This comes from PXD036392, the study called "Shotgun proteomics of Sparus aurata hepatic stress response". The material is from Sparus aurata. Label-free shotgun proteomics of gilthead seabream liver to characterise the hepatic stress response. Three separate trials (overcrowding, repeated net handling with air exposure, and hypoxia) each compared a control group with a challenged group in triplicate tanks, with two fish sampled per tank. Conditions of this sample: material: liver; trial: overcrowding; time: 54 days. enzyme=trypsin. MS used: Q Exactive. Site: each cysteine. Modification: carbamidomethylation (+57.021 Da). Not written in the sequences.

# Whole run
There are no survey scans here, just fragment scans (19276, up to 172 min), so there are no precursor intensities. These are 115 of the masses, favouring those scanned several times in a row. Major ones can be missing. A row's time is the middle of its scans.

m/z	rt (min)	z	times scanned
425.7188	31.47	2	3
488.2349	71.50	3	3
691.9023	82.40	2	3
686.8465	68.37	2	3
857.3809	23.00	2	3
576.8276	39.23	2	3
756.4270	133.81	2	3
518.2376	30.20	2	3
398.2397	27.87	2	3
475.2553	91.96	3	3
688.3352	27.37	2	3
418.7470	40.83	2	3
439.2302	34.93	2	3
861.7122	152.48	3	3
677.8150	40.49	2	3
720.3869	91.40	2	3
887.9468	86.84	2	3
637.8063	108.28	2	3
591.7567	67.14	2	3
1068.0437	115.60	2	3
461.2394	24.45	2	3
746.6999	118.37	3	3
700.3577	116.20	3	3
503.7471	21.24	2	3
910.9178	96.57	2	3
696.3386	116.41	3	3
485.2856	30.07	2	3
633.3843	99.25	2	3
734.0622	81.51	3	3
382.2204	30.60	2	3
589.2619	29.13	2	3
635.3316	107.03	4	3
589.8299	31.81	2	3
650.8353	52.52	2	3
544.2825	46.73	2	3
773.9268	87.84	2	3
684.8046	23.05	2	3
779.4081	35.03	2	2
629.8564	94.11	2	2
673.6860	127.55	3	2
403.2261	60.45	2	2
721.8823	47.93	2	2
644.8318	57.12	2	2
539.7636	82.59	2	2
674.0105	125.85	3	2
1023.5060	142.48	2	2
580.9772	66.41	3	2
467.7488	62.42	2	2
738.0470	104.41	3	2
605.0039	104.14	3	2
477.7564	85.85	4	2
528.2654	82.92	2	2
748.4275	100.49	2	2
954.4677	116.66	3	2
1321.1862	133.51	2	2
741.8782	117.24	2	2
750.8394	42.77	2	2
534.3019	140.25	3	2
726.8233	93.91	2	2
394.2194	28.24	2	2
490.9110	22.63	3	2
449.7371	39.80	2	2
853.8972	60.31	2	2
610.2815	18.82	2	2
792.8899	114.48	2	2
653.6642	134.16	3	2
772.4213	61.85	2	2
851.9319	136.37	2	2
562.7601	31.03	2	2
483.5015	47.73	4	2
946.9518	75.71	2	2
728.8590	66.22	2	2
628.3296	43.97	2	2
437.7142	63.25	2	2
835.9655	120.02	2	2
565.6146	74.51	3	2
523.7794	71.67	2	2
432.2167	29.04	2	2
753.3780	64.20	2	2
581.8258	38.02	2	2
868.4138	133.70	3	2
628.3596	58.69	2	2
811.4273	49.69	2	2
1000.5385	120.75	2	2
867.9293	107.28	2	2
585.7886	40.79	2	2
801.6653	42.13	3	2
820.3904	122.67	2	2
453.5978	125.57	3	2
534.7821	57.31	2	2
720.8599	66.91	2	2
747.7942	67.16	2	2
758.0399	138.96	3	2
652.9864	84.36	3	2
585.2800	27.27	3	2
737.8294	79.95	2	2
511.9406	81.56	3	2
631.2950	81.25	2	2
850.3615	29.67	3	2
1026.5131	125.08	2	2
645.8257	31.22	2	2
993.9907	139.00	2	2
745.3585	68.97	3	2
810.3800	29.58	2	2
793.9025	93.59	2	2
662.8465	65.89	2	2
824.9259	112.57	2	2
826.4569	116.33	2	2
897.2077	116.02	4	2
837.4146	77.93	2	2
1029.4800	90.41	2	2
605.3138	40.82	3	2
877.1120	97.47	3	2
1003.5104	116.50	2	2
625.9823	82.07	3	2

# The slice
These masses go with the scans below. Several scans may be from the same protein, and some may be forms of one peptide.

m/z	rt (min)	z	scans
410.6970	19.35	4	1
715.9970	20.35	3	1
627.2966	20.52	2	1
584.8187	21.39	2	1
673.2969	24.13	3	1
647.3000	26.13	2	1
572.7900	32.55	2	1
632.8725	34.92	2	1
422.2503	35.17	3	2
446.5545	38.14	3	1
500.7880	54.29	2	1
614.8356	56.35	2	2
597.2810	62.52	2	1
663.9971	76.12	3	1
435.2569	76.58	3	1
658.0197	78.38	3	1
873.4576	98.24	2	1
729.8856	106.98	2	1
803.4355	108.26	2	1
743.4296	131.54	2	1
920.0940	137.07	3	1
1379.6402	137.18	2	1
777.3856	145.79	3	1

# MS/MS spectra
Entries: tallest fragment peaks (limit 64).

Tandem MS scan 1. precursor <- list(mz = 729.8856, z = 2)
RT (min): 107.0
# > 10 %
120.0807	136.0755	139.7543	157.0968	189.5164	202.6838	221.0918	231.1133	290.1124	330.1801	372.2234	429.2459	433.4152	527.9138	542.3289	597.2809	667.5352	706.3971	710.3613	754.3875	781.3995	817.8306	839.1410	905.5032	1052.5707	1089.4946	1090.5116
Potential peptides:
- YGSVFTVYLGPQK [99%]
Peak annotations: imm(F) at 120.0807, imm(Y) at 136.0755, b2 at 221.0918, b3-H2O at 290.1124, y3 at 372.2234, y4 at 429.2459, y5 at 542.3289, y8 at 905.5032, y9 at 1052.5707

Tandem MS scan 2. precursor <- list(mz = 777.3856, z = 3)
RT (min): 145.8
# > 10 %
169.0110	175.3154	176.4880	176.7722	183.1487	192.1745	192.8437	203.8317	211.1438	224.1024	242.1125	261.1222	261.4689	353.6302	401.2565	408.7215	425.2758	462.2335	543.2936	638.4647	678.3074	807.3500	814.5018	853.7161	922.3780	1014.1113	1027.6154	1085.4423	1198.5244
Potential peptides:
- GTTVYPLLTSVLYDESEWEK [90%]
Peak annotations: b3-H2O at 242.1125, int PLLT at 425.2758, y3 at 462.2335, y5 at 678.3074, y6 at 807.3500, y7 at 922.3780, y8 at 1085.4423, y9 at 1198.5244

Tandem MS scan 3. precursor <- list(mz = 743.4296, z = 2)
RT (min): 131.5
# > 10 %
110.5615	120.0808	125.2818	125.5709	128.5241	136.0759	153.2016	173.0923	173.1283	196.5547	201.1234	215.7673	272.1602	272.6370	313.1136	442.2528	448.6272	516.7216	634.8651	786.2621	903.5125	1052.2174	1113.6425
Potential peptides:
- TVATPLASLLGVTDK [90%]
Peak annotations: int AT at 173.0923, a2 at 173.1283, b2 at 201.1234, b3 at 272.1602, y13-NH3^2+ at 634.8651, y9 at 903.5125, y11 at 1113.6425

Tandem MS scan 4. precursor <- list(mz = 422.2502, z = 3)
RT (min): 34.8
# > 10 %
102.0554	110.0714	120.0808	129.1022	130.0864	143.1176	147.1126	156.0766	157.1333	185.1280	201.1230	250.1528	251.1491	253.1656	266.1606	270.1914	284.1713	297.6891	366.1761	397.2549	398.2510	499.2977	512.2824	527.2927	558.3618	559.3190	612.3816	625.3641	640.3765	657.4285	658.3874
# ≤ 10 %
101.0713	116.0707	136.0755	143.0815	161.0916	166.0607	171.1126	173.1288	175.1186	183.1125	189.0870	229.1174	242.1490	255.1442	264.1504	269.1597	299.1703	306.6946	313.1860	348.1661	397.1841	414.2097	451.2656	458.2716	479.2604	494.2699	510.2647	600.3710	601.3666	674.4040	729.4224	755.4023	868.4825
Potential peptides:
- IRQELLDIHK [99%]
Peak annotations: imm(Q) at 101.0713, imm(E) at 102.0554, imm(H) at 110.0714, y1-H2O at 129.1022, y1-NH3 at 130.0864, y1 at 147.1126, int LD-CO at 201.1230, int LD at 229.1174, int IH at 251.1491, b2-NH3 at 253.1656, b4-H2O^2+ at 255.1442, b4^2+ at 264.1504, y2-H2O at 266.1606, b2 at 270.1914, y2 at 284.1713, y5^2+ at 313.1860, int DIH at 366.1761, y3 at 397.2549, b3 at 398.2510, int RQE at 414.2097, int LDIH at 479.2604, y4-H2O at 494.2699, a4 at 499.2977, b4-NH3 at 510.2647, y4 at 512.2824, b4 at 527.2927, a5 at 612.3816, y5 at 625.3641, b5 at 640.3765, b7 at 868.4825

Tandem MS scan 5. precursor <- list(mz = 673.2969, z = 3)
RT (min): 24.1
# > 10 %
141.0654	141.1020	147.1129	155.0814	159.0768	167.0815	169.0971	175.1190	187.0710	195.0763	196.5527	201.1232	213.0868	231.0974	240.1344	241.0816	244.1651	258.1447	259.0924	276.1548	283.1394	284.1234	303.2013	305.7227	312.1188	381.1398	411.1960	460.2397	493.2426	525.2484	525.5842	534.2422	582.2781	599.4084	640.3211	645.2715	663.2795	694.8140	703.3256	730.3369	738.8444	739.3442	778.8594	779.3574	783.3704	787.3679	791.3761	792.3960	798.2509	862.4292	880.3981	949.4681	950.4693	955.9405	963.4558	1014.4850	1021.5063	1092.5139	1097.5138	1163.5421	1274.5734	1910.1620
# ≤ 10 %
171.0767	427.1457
Potential peptides:
- EEADPANQAETAKEEEEK [99%]
Peak annotations: int PA-CO at 141.1020, y1 at 147.1129, int AD-CO at 159.0768, int PA at 169.0971, int AD at 187.0710, int DP at 213.0868, a2 at 231.0974, b2-H2O at 241.0816, y2-H2O at 258.1447, b2 at 259.0924, y2 at 276.1548, int PAN at 283.1394, int ADP at 284.1234, b3-H2O at 312.1188, int PANQ at 411.1960, b4-H2O at 427.1457, y4 at 534.2422, y10^2+ at 582.2781, y5-H2O at 645.2715, y5 at 663.2795, y12-NH3^2+ at 694.8140, y12^2+ at 703.3256, y13-NH3^2+ at 730.3369, y13^2+ at 738.8444, y13^2+ 13C at 739.3442, y14-NH3^2+ at 778.8594, y14-NH3^2+ 13C at 779.3574, y14^2+ at 787.3679, y6 at 791.3761, y7 at 862.4292, y16^2+ at 880.3981, y8 at 963.4558, y9 at 1092.5139, y10 at 1163.5421, y11-NH3 at 1274.5734

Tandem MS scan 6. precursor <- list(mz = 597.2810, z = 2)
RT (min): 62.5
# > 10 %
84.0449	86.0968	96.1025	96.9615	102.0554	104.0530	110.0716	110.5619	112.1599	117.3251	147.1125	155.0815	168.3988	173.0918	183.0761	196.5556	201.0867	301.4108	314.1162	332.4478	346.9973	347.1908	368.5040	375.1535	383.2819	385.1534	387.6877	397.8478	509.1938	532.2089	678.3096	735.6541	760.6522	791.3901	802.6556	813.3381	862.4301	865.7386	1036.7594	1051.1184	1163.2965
Potential peptides:
- EAMALMAEAEK [99%]
Peak annotations: imm(E-H2O) at 84.0449, imm(L/I) at 86.0968, a1 at 102.0554, imm(M) at 104.0530, y1 at 147.1125, a2 at 173.0918, b2-H2O at 183.0761, b2 at 201.0867, b3-H2O at 314.1162, y3 at 347.1908, b4-H2O at 385.1534, y7-NH3^2+ at 387.6877, y6 at 678.3096, y7 at 791.3901, y8 at 862.4301

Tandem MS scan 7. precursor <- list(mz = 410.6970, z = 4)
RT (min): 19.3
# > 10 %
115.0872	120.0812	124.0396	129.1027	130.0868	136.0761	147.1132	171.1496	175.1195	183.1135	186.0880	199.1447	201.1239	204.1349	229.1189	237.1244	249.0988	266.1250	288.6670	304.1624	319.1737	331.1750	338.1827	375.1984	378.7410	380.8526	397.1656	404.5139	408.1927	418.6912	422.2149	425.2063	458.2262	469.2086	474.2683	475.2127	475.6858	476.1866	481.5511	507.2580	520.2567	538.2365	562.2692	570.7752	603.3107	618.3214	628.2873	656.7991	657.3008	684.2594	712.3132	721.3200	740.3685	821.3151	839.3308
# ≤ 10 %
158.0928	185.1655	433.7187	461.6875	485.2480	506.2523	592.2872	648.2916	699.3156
Potential peptides:
- VVEGDERDHEVAER [99%]
Peak annotations: y1-NH3 at 158.0928, a2 at 171.1496, y1 at 175.1195, b2 at 199.1447, int VE-CO at 201.1239, int VE at 229.1189, y2 at 304.1624, y3 at 375.1984, y9^3+ at 380.8526, y4 at 474.2683, y8^2+ at 506.2523, int ERDH at 538.2365, y9^2+ at 570.7752, y5 at 603.3107, y10^2+ at 628.2873, y11-NH3^2+ at 648.2916, y11^2+ at 656.7991, y11^2+ 13C at 657.3008, y12-H2O^2+ at 712.3132, y12^2+ at 721.3200, y6 at 740.3685

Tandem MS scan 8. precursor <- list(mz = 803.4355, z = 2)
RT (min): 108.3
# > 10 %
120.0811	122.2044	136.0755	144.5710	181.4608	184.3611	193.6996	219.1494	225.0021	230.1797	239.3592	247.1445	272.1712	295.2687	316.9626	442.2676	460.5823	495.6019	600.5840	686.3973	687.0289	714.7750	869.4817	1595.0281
Potential peptides:
- VFVYEVGEQIAVPR [60%]
Peak annotations: imm(F) at 120.0811, imm(Y) at 136.0755, a2 at 219.1494, b2 at 247.1445, y2 at 272.1712, y8 at 869.4817

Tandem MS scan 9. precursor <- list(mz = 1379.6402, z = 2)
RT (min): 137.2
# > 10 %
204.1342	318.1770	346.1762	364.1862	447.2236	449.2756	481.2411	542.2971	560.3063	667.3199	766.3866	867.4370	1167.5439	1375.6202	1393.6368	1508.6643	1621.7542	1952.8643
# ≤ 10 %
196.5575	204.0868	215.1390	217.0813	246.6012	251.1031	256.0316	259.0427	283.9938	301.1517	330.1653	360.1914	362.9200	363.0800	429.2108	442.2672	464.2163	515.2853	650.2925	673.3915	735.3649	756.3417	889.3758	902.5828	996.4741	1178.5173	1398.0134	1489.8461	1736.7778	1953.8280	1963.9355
Potential peptides:
- LSYITLDTDDIDPEGNETVWYNGK [99%]
Peak annotations: y2 at 204.1342, int IT at 215.1390, int DT at 217.0813, int SY at 251.1031, y3-NH3 at 301.1517, y3 at 318.1770, int TLD at 330.1653, b3-H2O at 346.1762, b3 at 364.1862, y4-NH3 at 464.2163, y4 at 481.2411, b5-H2O at 560.3063, y5-NH3 at 650.2925, y5 at 667.3199, b6-H2O at 673.3915, y6 at 766.3866, y7 at 867.4370, y8 at 996.4741, y10 at 1167.5439, y12-H2O at 1375.6202, y12 at 1393.6368, y13 at 1508.6643, y14 at 1621.7542, y15 at 1736.7778, y17 at 1952.8643

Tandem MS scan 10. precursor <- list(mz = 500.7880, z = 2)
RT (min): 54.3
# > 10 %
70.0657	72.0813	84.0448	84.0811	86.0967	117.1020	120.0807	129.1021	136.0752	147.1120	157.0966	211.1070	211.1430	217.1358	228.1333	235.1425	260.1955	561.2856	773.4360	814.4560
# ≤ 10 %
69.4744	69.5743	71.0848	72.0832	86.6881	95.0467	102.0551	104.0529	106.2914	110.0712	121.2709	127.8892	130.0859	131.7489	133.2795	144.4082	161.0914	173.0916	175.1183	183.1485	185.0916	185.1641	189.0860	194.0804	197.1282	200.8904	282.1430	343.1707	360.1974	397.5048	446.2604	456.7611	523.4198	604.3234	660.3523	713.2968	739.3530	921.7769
Potential peptides:
- VQLVDGELK [99%]
Peak annotations: imm(V) at 72.0813, imm(E-H2O) at 84.0448, imm(K-NH3) at 84.0811, imm(L/I) at 86.0967, imm(E) at 102.0551, y1-H2O at 129.1021, y1-NH3 at 130.0859, y1 at 147.1120, b2-NH3 at 211.1070, b2 at 228.1333, y2 at 260.1955, y4 at 446.2604, y5 at 561.2856, y6 at 660.3523, y7 at 773.4360

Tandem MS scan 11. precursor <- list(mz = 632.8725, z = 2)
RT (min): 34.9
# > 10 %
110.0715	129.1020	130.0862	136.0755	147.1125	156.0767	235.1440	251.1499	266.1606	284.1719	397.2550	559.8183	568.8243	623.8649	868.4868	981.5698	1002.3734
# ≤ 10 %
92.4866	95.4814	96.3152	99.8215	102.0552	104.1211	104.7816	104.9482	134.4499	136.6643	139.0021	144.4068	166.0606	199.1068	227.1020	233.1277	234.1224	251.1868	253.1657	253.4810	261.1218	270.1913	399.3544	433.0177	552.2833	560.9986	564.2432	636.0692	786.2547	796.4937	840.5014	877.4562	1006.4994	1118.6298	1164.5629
Same neutral mass as scan 4, at another charge and at about the same time. Recurring here: scan 4's b2, b7, y1, y2 and y3.
Potential peptides:
- IRQELLDIHK [90%]
Peak annotations: imm(E) at 102.0552, imm(H) at 110.0715, y1-H2O at 129.1020, y1-NH3 at 130.0862, y1 at 147.1125, int IH at 251.1499, b2-NH3 at 253.1657, y2-H2O at 266.1606, b2 at 270.1913, y2 at 284.1719, y3 at 397.2550, b9^2+ at 559.8183, p-H2O^2+ at 623.8649, b7 at 868.4868, b8 at 981.5698, b9 at 1118.6298

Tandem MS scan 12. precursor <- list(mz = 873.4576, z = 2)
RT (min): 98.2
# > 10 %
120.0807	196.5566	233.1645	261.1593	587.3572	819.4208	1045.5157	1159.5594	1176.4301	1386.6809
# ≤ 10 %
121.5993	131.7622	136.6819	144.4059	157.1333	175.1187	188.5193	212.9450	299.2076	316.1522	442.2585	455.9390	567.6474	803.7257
Potential peptides:
- IFVGGLNPEATEETIR [90%]
Peak annotations: imm(F) at 120.0807, y1 at 175.1187, a2 at 233.1645, b2 at 261.1593, b6 at 587.3572, y7 at 819.4208, y9 at 1045.5157, y10 at 1159.5594, y13 at 1386.6809

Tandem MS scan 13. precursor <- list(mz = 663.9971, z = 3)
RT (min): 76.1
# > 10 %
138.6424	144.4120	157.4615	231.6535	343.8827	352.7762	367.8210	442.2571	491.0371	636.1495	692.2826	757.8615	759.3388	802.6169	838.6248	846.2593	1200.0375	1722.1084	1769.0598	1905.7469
Potential peptides:
- LLVCCGCMLFFLTVTR [60%]
Peak annotations: y7^2+ at 442.2571

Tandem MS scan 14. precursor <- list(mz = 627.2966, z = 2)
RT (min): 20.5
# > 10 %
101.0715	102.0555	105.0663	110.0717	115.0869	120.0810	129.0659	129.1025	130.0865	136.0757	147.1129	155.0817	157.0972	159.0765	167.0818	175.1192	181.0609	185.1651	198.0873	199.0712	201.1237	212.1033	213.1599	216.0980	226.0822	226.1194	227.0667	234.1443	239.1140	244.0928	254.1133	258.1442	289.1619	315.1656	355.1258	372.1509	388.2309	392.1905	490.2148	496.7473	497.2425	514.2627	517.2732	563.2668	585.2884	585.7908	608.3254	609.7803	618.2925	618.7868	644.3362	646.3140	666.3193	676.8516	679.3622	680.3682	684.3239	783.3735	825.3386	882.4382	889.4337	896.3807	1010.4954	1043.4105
Potential peptides:
- QDQVHEEVNR [99%]
Peak annotations: a1 at 101.0715, imm(E) at 102.0555, imm(H) at 110.0717, y1 at 175.1192, a2 at 216.0980, b2-H2O at 226.0822, b2-NH3 at 227.0667, b2 at 244.0928, y2 at 289.1619, b3-NH3 at 355.1258, b3 at 372.1509, y3 at 388.2309, y6^2+ at 392.1905, y8-H2O^2+ at 496.7473, y8-NH3^2+ at 497.2425, y4 at 517.2732, y9^2+ at 563.2668, p-H2O^2+ at 618.2925, p-NH3^2+ at 618.7868, y5 at 646.3140, y6 at 783.3735, y7 at 882.4382, y8 at 1010.4954

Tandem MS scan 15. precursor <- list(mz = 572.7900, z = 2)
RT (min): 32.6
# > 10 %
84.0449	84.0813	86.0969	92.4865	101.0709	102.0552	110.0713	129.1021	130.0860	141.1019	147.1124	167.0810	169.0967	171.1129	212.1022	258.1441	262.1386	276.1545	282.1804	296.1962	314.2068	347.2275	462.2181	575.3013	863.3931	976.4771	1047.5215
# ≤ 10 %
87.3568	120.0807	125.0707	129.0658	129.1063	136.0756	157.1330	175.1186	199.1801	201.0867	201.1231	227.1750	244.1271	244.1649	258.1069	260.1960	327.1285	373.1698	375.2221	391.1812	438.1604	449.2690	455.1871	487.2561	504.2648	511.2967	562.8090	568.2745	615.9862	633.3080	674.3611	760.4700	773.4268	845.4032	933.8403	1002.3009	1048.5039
Potential peptides:
- PALTEEEVEK [99%]
Peak annotations: imm(E-H2O) at 84.0449, imm(K-NH3) at 84.0813, imm(L/I) at 86.0969, imm(E) at 102.0552, y1-H2O at 129.1021, y1-NH3 at 130.0860, a2 at 141.1019, y1 at 147.1124, b2 at 169.0967, y2-H2O at 258.1441, y2 at 276.1545, b3 at 282.1804, y3 at 375.2221, y4 at 504.2648, y5 at 633.3080, y7 at 863.3931, y8 at 976.4771, y9 at 1047.5215

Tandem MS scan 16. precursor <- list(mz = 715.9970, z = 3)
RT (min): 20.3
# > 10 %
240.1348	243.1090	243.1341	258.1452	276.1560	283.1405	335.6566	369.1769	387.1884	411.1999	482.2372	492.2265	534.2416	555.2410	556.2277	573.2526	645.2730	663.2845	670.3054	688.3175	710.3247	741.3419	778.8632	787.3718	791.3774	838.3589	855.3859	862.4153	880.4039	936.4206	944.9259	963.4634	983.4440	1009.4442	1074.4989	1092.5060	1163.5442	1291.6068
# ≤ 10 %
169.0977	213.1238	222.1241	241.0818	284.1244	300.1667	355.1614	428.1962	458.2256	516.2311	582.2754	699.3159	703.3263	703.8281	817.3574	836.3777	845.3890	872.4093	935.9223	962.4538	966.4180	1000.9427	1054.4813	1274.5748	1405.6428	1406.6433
Compared with scan 5, the neutral mass is about 128.10 Da heavier. Recurring here: scan 5's y7, y8, y9, y10, y10^2+, y12^2+, y14^2+ and y16^2+. Shifted by that mass: scan 5's b2 to 387.1884 (b3 here).
Potential peptides:
- KEEADPANQAETAKEEEEK [99%]
Peak annotations: int PA at 169.0977, b2-H2O at 240.1348, int NQ at 243.1090, b2 at 258.1452, y2 at 276.1560, int PAN at 283.1405, int ADP at 284.1244, b6^2+ at 335.6566, int ADPA at 355.1614, b3-H2O at 369.1769, b3 at 387.1884, int PANQ at 411.1999, b8^2+ at 428.1962, b4 at 458.2256, y8^2+ at 482.2372, b9^2+ at 492.2265, y4-H2O at 516.2311, y4 at 534.2416, b5-H2O at 555.2410, b5-NH3 at 556.2277, b5 at 573.2526, y10^2+ at 582.2754, y5-H2O at 645.2730, y5 at 663.2845, b6 at 670.3054, y12^2+ at 703.3263, y12^2+ 13C at 703.8281, p-NH3^3+ at 710.3247, b7 at 741.3419, y14-NH3^2+ at 778.8632, y14^2+ at 787.3718, y6 at 791.3774, y15-NH3^2+ at 836.3777, b8-NH3 at 838.3589, y7-NH3 at 845.3890, b8 at 855.3859, y7 at 862.4153, y16^2+ at 880.4039, b17^2+ at 935.9223, y17-NH3^2+ at 936.4206, y17^2+ at 944.9259, y8 at 963.4634, b9-NH3 at 966.4180, b9 at 983.4440, y18-NH3^2+ at 1000.9427, y18^2+ at 1009.4442, b10 at 1054.4813, y9-H2O at 1074.4989, y9 at 1092.5060, y10 at 1163.5442, y11-NH3 at 1274.5748, y11 at 1291.6068, y12 at 1405.6428, y12 13C at 1406.6433

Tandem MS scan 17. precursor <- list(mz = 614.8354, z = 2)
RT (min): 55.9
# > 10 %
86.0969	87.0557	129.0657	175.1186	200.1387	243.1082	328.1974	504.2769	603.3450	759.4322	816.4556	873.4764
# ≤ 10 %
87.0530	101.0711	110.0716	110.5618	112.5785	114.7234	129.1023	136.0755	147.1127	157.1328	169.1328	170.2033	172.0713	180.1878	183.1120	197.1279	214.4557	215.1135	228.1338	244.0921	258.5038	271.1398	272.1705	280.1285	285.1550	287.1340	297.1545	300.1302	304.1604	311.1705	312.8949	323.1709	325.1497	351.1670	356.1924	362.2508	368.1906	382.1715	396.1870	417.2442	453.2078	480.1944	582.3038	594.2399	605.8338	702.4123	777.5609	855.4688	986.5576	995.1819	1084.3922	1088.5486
Potential peptides:
- AGNLGGGVVSIER [99%]
Peak annotations: imm(L/I) at 86.0969, imm(N) at 87.0557, a2 at 101.0711, b2 at 129.0657, int GN at 172.0713, y1 at 175.1186, int NL-CO at 200.1387, a3 at 215.1135, int NL at 228.1338, b3 at 243.1082, int GGGV at 271.1398, int GNL at 285.1550, y2-NH3 at 287.1340, y2 at 304.1604, a4 at 328.1974, b4 at 356.1924, b5-NH3 at 396.1870, y3 at 417.2442, b6-NH3 at 453.2078, y4 at 504.2769, y5 at 603.3450, p-H2O^2+ at 605.8338, y6 at 702.4123, y7 at 759.4322, y8 at 816.4556, y9-H2O at 855.4688, y9 at 873.4764, y10 at 986.5576

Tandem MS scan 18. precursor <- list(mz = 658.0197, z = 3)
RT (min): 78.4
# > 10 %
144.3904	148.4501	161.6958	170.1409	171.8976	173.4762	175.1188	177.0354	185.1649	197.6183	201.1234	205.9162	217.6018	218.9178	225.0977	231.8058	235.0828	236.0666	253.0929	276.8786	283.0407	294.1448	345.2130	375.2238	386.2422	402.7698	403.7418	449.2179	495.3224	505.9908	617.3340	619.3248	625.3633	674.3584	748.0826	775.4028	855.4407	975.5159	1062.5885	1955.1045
Potential peptides:
- LVANQVASDVSLTGGSAVQR [90%]
Peak annotations: y1 at 175.1188, a2 at 185.1649, y6 at 617.3340, b6 at 625.3633, y7 at 674.3584, y8 at 775.4028, y10 at 975.5159

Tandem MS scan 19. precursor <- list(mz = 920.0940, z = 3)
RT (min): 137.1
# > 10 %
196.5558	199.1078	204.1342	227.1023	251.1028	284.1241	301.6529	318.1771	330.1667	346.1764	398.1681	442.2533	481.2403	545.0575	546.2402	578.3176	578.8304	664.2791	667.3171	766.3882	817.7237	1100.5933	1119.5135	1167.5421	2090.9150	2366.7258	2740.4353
Same neutral mass as scan 9, at another charge and at about the same time. Recurring here: that scan's y2, y3, y4, y5, y6 and y10.
Potential peptides:
- LSYITLDTDDIDPEGNETVWYNGK [90%]
Peak annotations: int PE-CO at 199.1078, y2 at 204.1342, int PE at 227.1023, int SY at 251.1028, int PEG at 284.1241, y3 at 318.1771, int TLD at 330.1667, b3-H2O at 346.1764, int PEGN at 398.1681, y4 at 481.2403, b5 at 578.3176, y5 at 667.3171, y6 at 766.3882, b10-H2O at 1119.5135, y10 at 1167.5421

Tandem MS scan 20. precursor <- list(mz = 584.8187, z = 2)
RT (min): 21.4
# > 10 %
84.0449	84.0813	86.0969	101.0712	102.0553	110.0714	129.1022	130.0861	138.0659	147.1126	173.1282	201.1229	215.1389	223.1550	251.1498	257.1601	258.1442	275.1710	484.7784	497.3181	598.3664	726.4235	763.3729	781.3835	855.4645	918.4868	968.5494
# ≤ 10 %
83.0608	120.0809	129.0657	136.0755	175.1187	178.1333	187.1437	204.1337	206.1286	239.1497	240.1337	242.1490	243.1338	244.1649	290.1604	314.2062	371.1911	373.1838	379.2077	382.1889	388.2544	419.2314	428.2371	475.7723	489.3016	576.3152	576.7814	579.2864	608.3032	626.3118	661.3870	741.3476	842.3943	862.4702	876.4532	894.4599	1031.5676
Potential peptides:
- HLGAEATTLQK [99%]
Peak annotations: imm(E-H2O) at 84.0449, imm(K-NH3) at 84.0813, imm(L/I) at 86.0969, imm(Q) at 101.0712, imm(E) at 102.0553, imm(H) at 110.0714, int GA at 129.0657, y1-H2O at 129.1022, y1-NH3 at 130.0861, y1 at 147.1126, int TL-CO at 187.1437, int TL at 215.1389, a2 at 223.1550, int LQ at 242.1490, b2 at 251.1498, y2-H2O at 257.1601, y2-NH3 at 258.1442, y2 at 275.1710, b3-H2O at 290.1604, int LGAE at 371.1911, b4 at 379.2077, b8-H2O^2+ at 382.1889, y3 at 388.2544, y4 at 489.3016, b6 at 579.2864, y6 at 661.3870, b8-H2O at 763.3729, b8 at 781.3835, b9-H2O at 876.4532, b9 at 894.4599, y9 at 918.4868, y10 at 1031.5676

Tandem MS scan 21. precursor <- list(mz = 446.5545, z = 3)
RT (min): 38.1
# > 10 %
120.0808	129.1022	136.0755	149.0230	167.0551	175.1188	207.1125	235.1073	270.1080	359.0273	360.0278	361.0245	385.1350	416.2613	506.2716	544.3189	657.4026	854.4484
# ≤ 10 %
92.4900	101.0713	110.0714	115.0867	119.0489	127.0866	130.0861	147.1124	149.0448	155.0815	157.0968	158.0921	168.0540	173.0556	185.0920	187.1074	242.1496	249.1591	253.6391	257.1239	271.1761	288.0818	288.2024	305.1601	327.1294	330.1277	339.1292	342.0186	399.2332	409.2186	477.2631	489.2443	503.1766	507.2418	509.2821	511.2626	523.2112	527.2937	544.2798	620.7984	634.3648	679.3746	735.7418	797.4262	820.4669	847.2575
Potential peptides:
- PGDDVGYKPSFR [99%]
Peak annotations: imm(F) at 120.0808, a2 at 127.0866, imm(Y) at 136.0755, b2 at 155.0815, y1-NH3 at 158.0921, y1 at 175.1188, y4^2+ at 253.6391, b3 at 270.1080, int GDD at 288.0818, y2-NH3 at 305.1601, int DDV at 330.1277, b4 at 385.1350, y3 at 409.2186, y8^2+ at 477.2631, y4-NH3 at 489.2443, y4 at 506.2716, b6-H2O at 523.2112, y11^2+ at 620.7984, y5 at 634.3648, y6 at 797.4262, y7 at 854.4484

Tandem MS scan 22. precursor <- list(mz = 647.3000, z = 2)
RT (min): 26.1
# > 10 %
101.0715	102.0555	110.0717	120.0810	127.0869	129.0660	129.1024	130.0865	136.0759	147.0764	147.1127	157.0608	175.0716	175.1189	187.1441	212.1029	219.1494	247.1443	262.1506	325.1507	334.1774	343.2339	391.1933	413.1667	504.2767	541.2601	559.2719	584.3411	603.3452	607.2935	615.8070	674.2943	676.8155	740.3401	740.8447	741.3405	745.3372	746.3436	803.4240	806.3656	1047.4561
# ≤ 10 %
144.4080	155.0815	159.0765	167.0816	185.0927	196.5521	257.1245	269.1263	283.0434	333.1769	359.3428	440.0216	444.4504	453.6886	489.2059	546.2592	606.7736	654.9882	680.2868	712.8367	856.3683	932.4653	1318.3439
Potential peptides:
- VFSSQADPEGEK [99%]
Peak annotations: imm(Q) at 101.0715, imm(E) at 102.0555, imm(F) at 120.0810, y1-H2O at 129.1024, y1-NH3 at 130.0865, y1 at 147.1127, a2 at 219.1494, b2 at 247.1443, y3 at 333.1769, b3 at 334.1774, int ADPE at 413.1667, y5-H2O at 541.2601, y5 at 559.2719, y6 at 674.2943, y7 at 745.3372, y8-NH3 at 856.3683, y10 at 1047.4561
Likely co-fragmented peptide: SSGPNQQDGHEAEVIESR (3+, m/z 647.30): b2 at 175.0716, y1 at 175.1189, y2 at 262.1506, y3 at 391.1933, y4 at 504.2767, y5 at 603.3452, y7 at 803.4240, y8 at 932.4653

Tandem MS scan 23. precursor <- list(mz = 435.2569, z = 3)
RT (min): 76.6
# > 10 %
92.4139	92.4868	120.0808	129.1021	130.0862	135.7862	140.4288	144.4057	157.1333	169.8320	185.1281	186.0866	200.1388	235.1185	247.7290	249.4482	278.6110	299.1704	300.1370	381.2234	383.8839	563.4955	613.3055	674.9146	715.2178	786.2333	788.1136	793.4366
Potential peptides:
- LANIVPMALPHK [70%]
- LANIVPMAIPHK [15%]
The I/L forms fit the peaks equally well.
Peak annotations, assuming the first: y1-H2O at 129.1021, y1-NH3 at 130.0862, a2 at 157.1333, b2 at 185.1281, b3 at 299.1704, int PMA at 300.1370, y3 at 381.2234, y7 at 793.4366

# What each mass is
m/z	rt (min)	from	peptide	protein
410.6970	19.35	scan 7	VVEGDERDHEVAER	f9b
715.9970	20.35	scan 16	KEEADPANQAETAKEEEEK	GANAB
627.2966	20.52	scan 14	QDQVHEEVNR	Uncharacterized protein (A0A671X3S2)
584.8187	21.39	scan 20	HLGAEATTLQK	f9b
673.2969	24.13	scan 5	EEADPANQAETAKEEEEK	GANAB
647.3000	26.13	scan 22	VFSSQADPEGEK	GANAB
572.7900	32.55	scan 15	PALTEEEVEK	EIF4G1
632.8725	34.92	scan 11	IRQELLDIHK	ALDH4A1
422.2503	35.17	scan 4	IRQELLDIHK	ALDH4A1
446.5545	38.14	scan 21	PGDDVGYKPSFR	DMGDH
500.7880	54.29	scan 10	VQLVDGELK	Ig-like domain-containing protein (A0A671V6C9)
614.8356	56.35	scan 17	AGNLGGGVVSIER	RPL22
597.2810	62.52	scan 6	EAMALMAEAEK	NAPA
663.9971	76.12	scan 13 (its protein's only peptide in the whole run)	LLVCCGCMLFFLTVTR (uncertain)	MBOAT1, if the peptide is right (rests on one peptide)
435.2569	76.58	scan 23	LANIVPMALPHK (I or L uncertain)	Uncharacterized protein (A0A671X3S2)
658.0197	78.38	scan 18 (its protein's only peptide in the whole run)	LVANQVASDVSLTGGSAVQR	SEL1L (rests on one peptide)
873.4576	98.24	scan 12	IFVGGLNPEATEETIR	HNRNPAB
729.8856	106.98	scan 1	YGSVFTVYLGPQK	Uncharacterized protein (A0A671X3S2)
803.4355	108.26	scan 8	VFVYEVGEQIAVPR (uncertain)	DYNC1I2, if the peptide is right
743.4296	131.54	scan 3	TVATPLASLLGVTDK	CERS2
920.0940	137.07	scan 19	LSYITLDTDDIDPEGNETVWYNGK	DMGDH
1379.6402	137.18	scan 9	LSYITLDTDDIDPEGNETVWYNGK	DMGDH
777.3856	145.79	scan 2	GTTVYPLLTSVLYDESEWEK	Uncharacterized protein (A0A671X3S2)

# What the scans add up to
- Scans 1, 2, 14 and 23: 4 peptides of Uncharacterized protein (LOC115574503, A0A671X3S2). These scans cover residues 76-88, 336-345, 373-384 and 399-418 of its 507 residues.
- Scans 5, 16 and 22: 3 peptides of Neutral alpha-glucosidase AB (GANAB, A0A671WPC5). These scans cover residues 199-229 of its 951 residues.
- Scans 7 and 20: 2 peptides of Coagulation factor IX (f9b, A0A671VI56). These scans cover residues 364-377 and 440-450 of its 542 residues.
- Scans 9, 19 and 21: 2 peptides of Dimethylglycine dehydrogenase, mitochondrial (DMGDH, A0A671VKX2). These scans cover residues 504-515 and 777-800 of its 870 residues.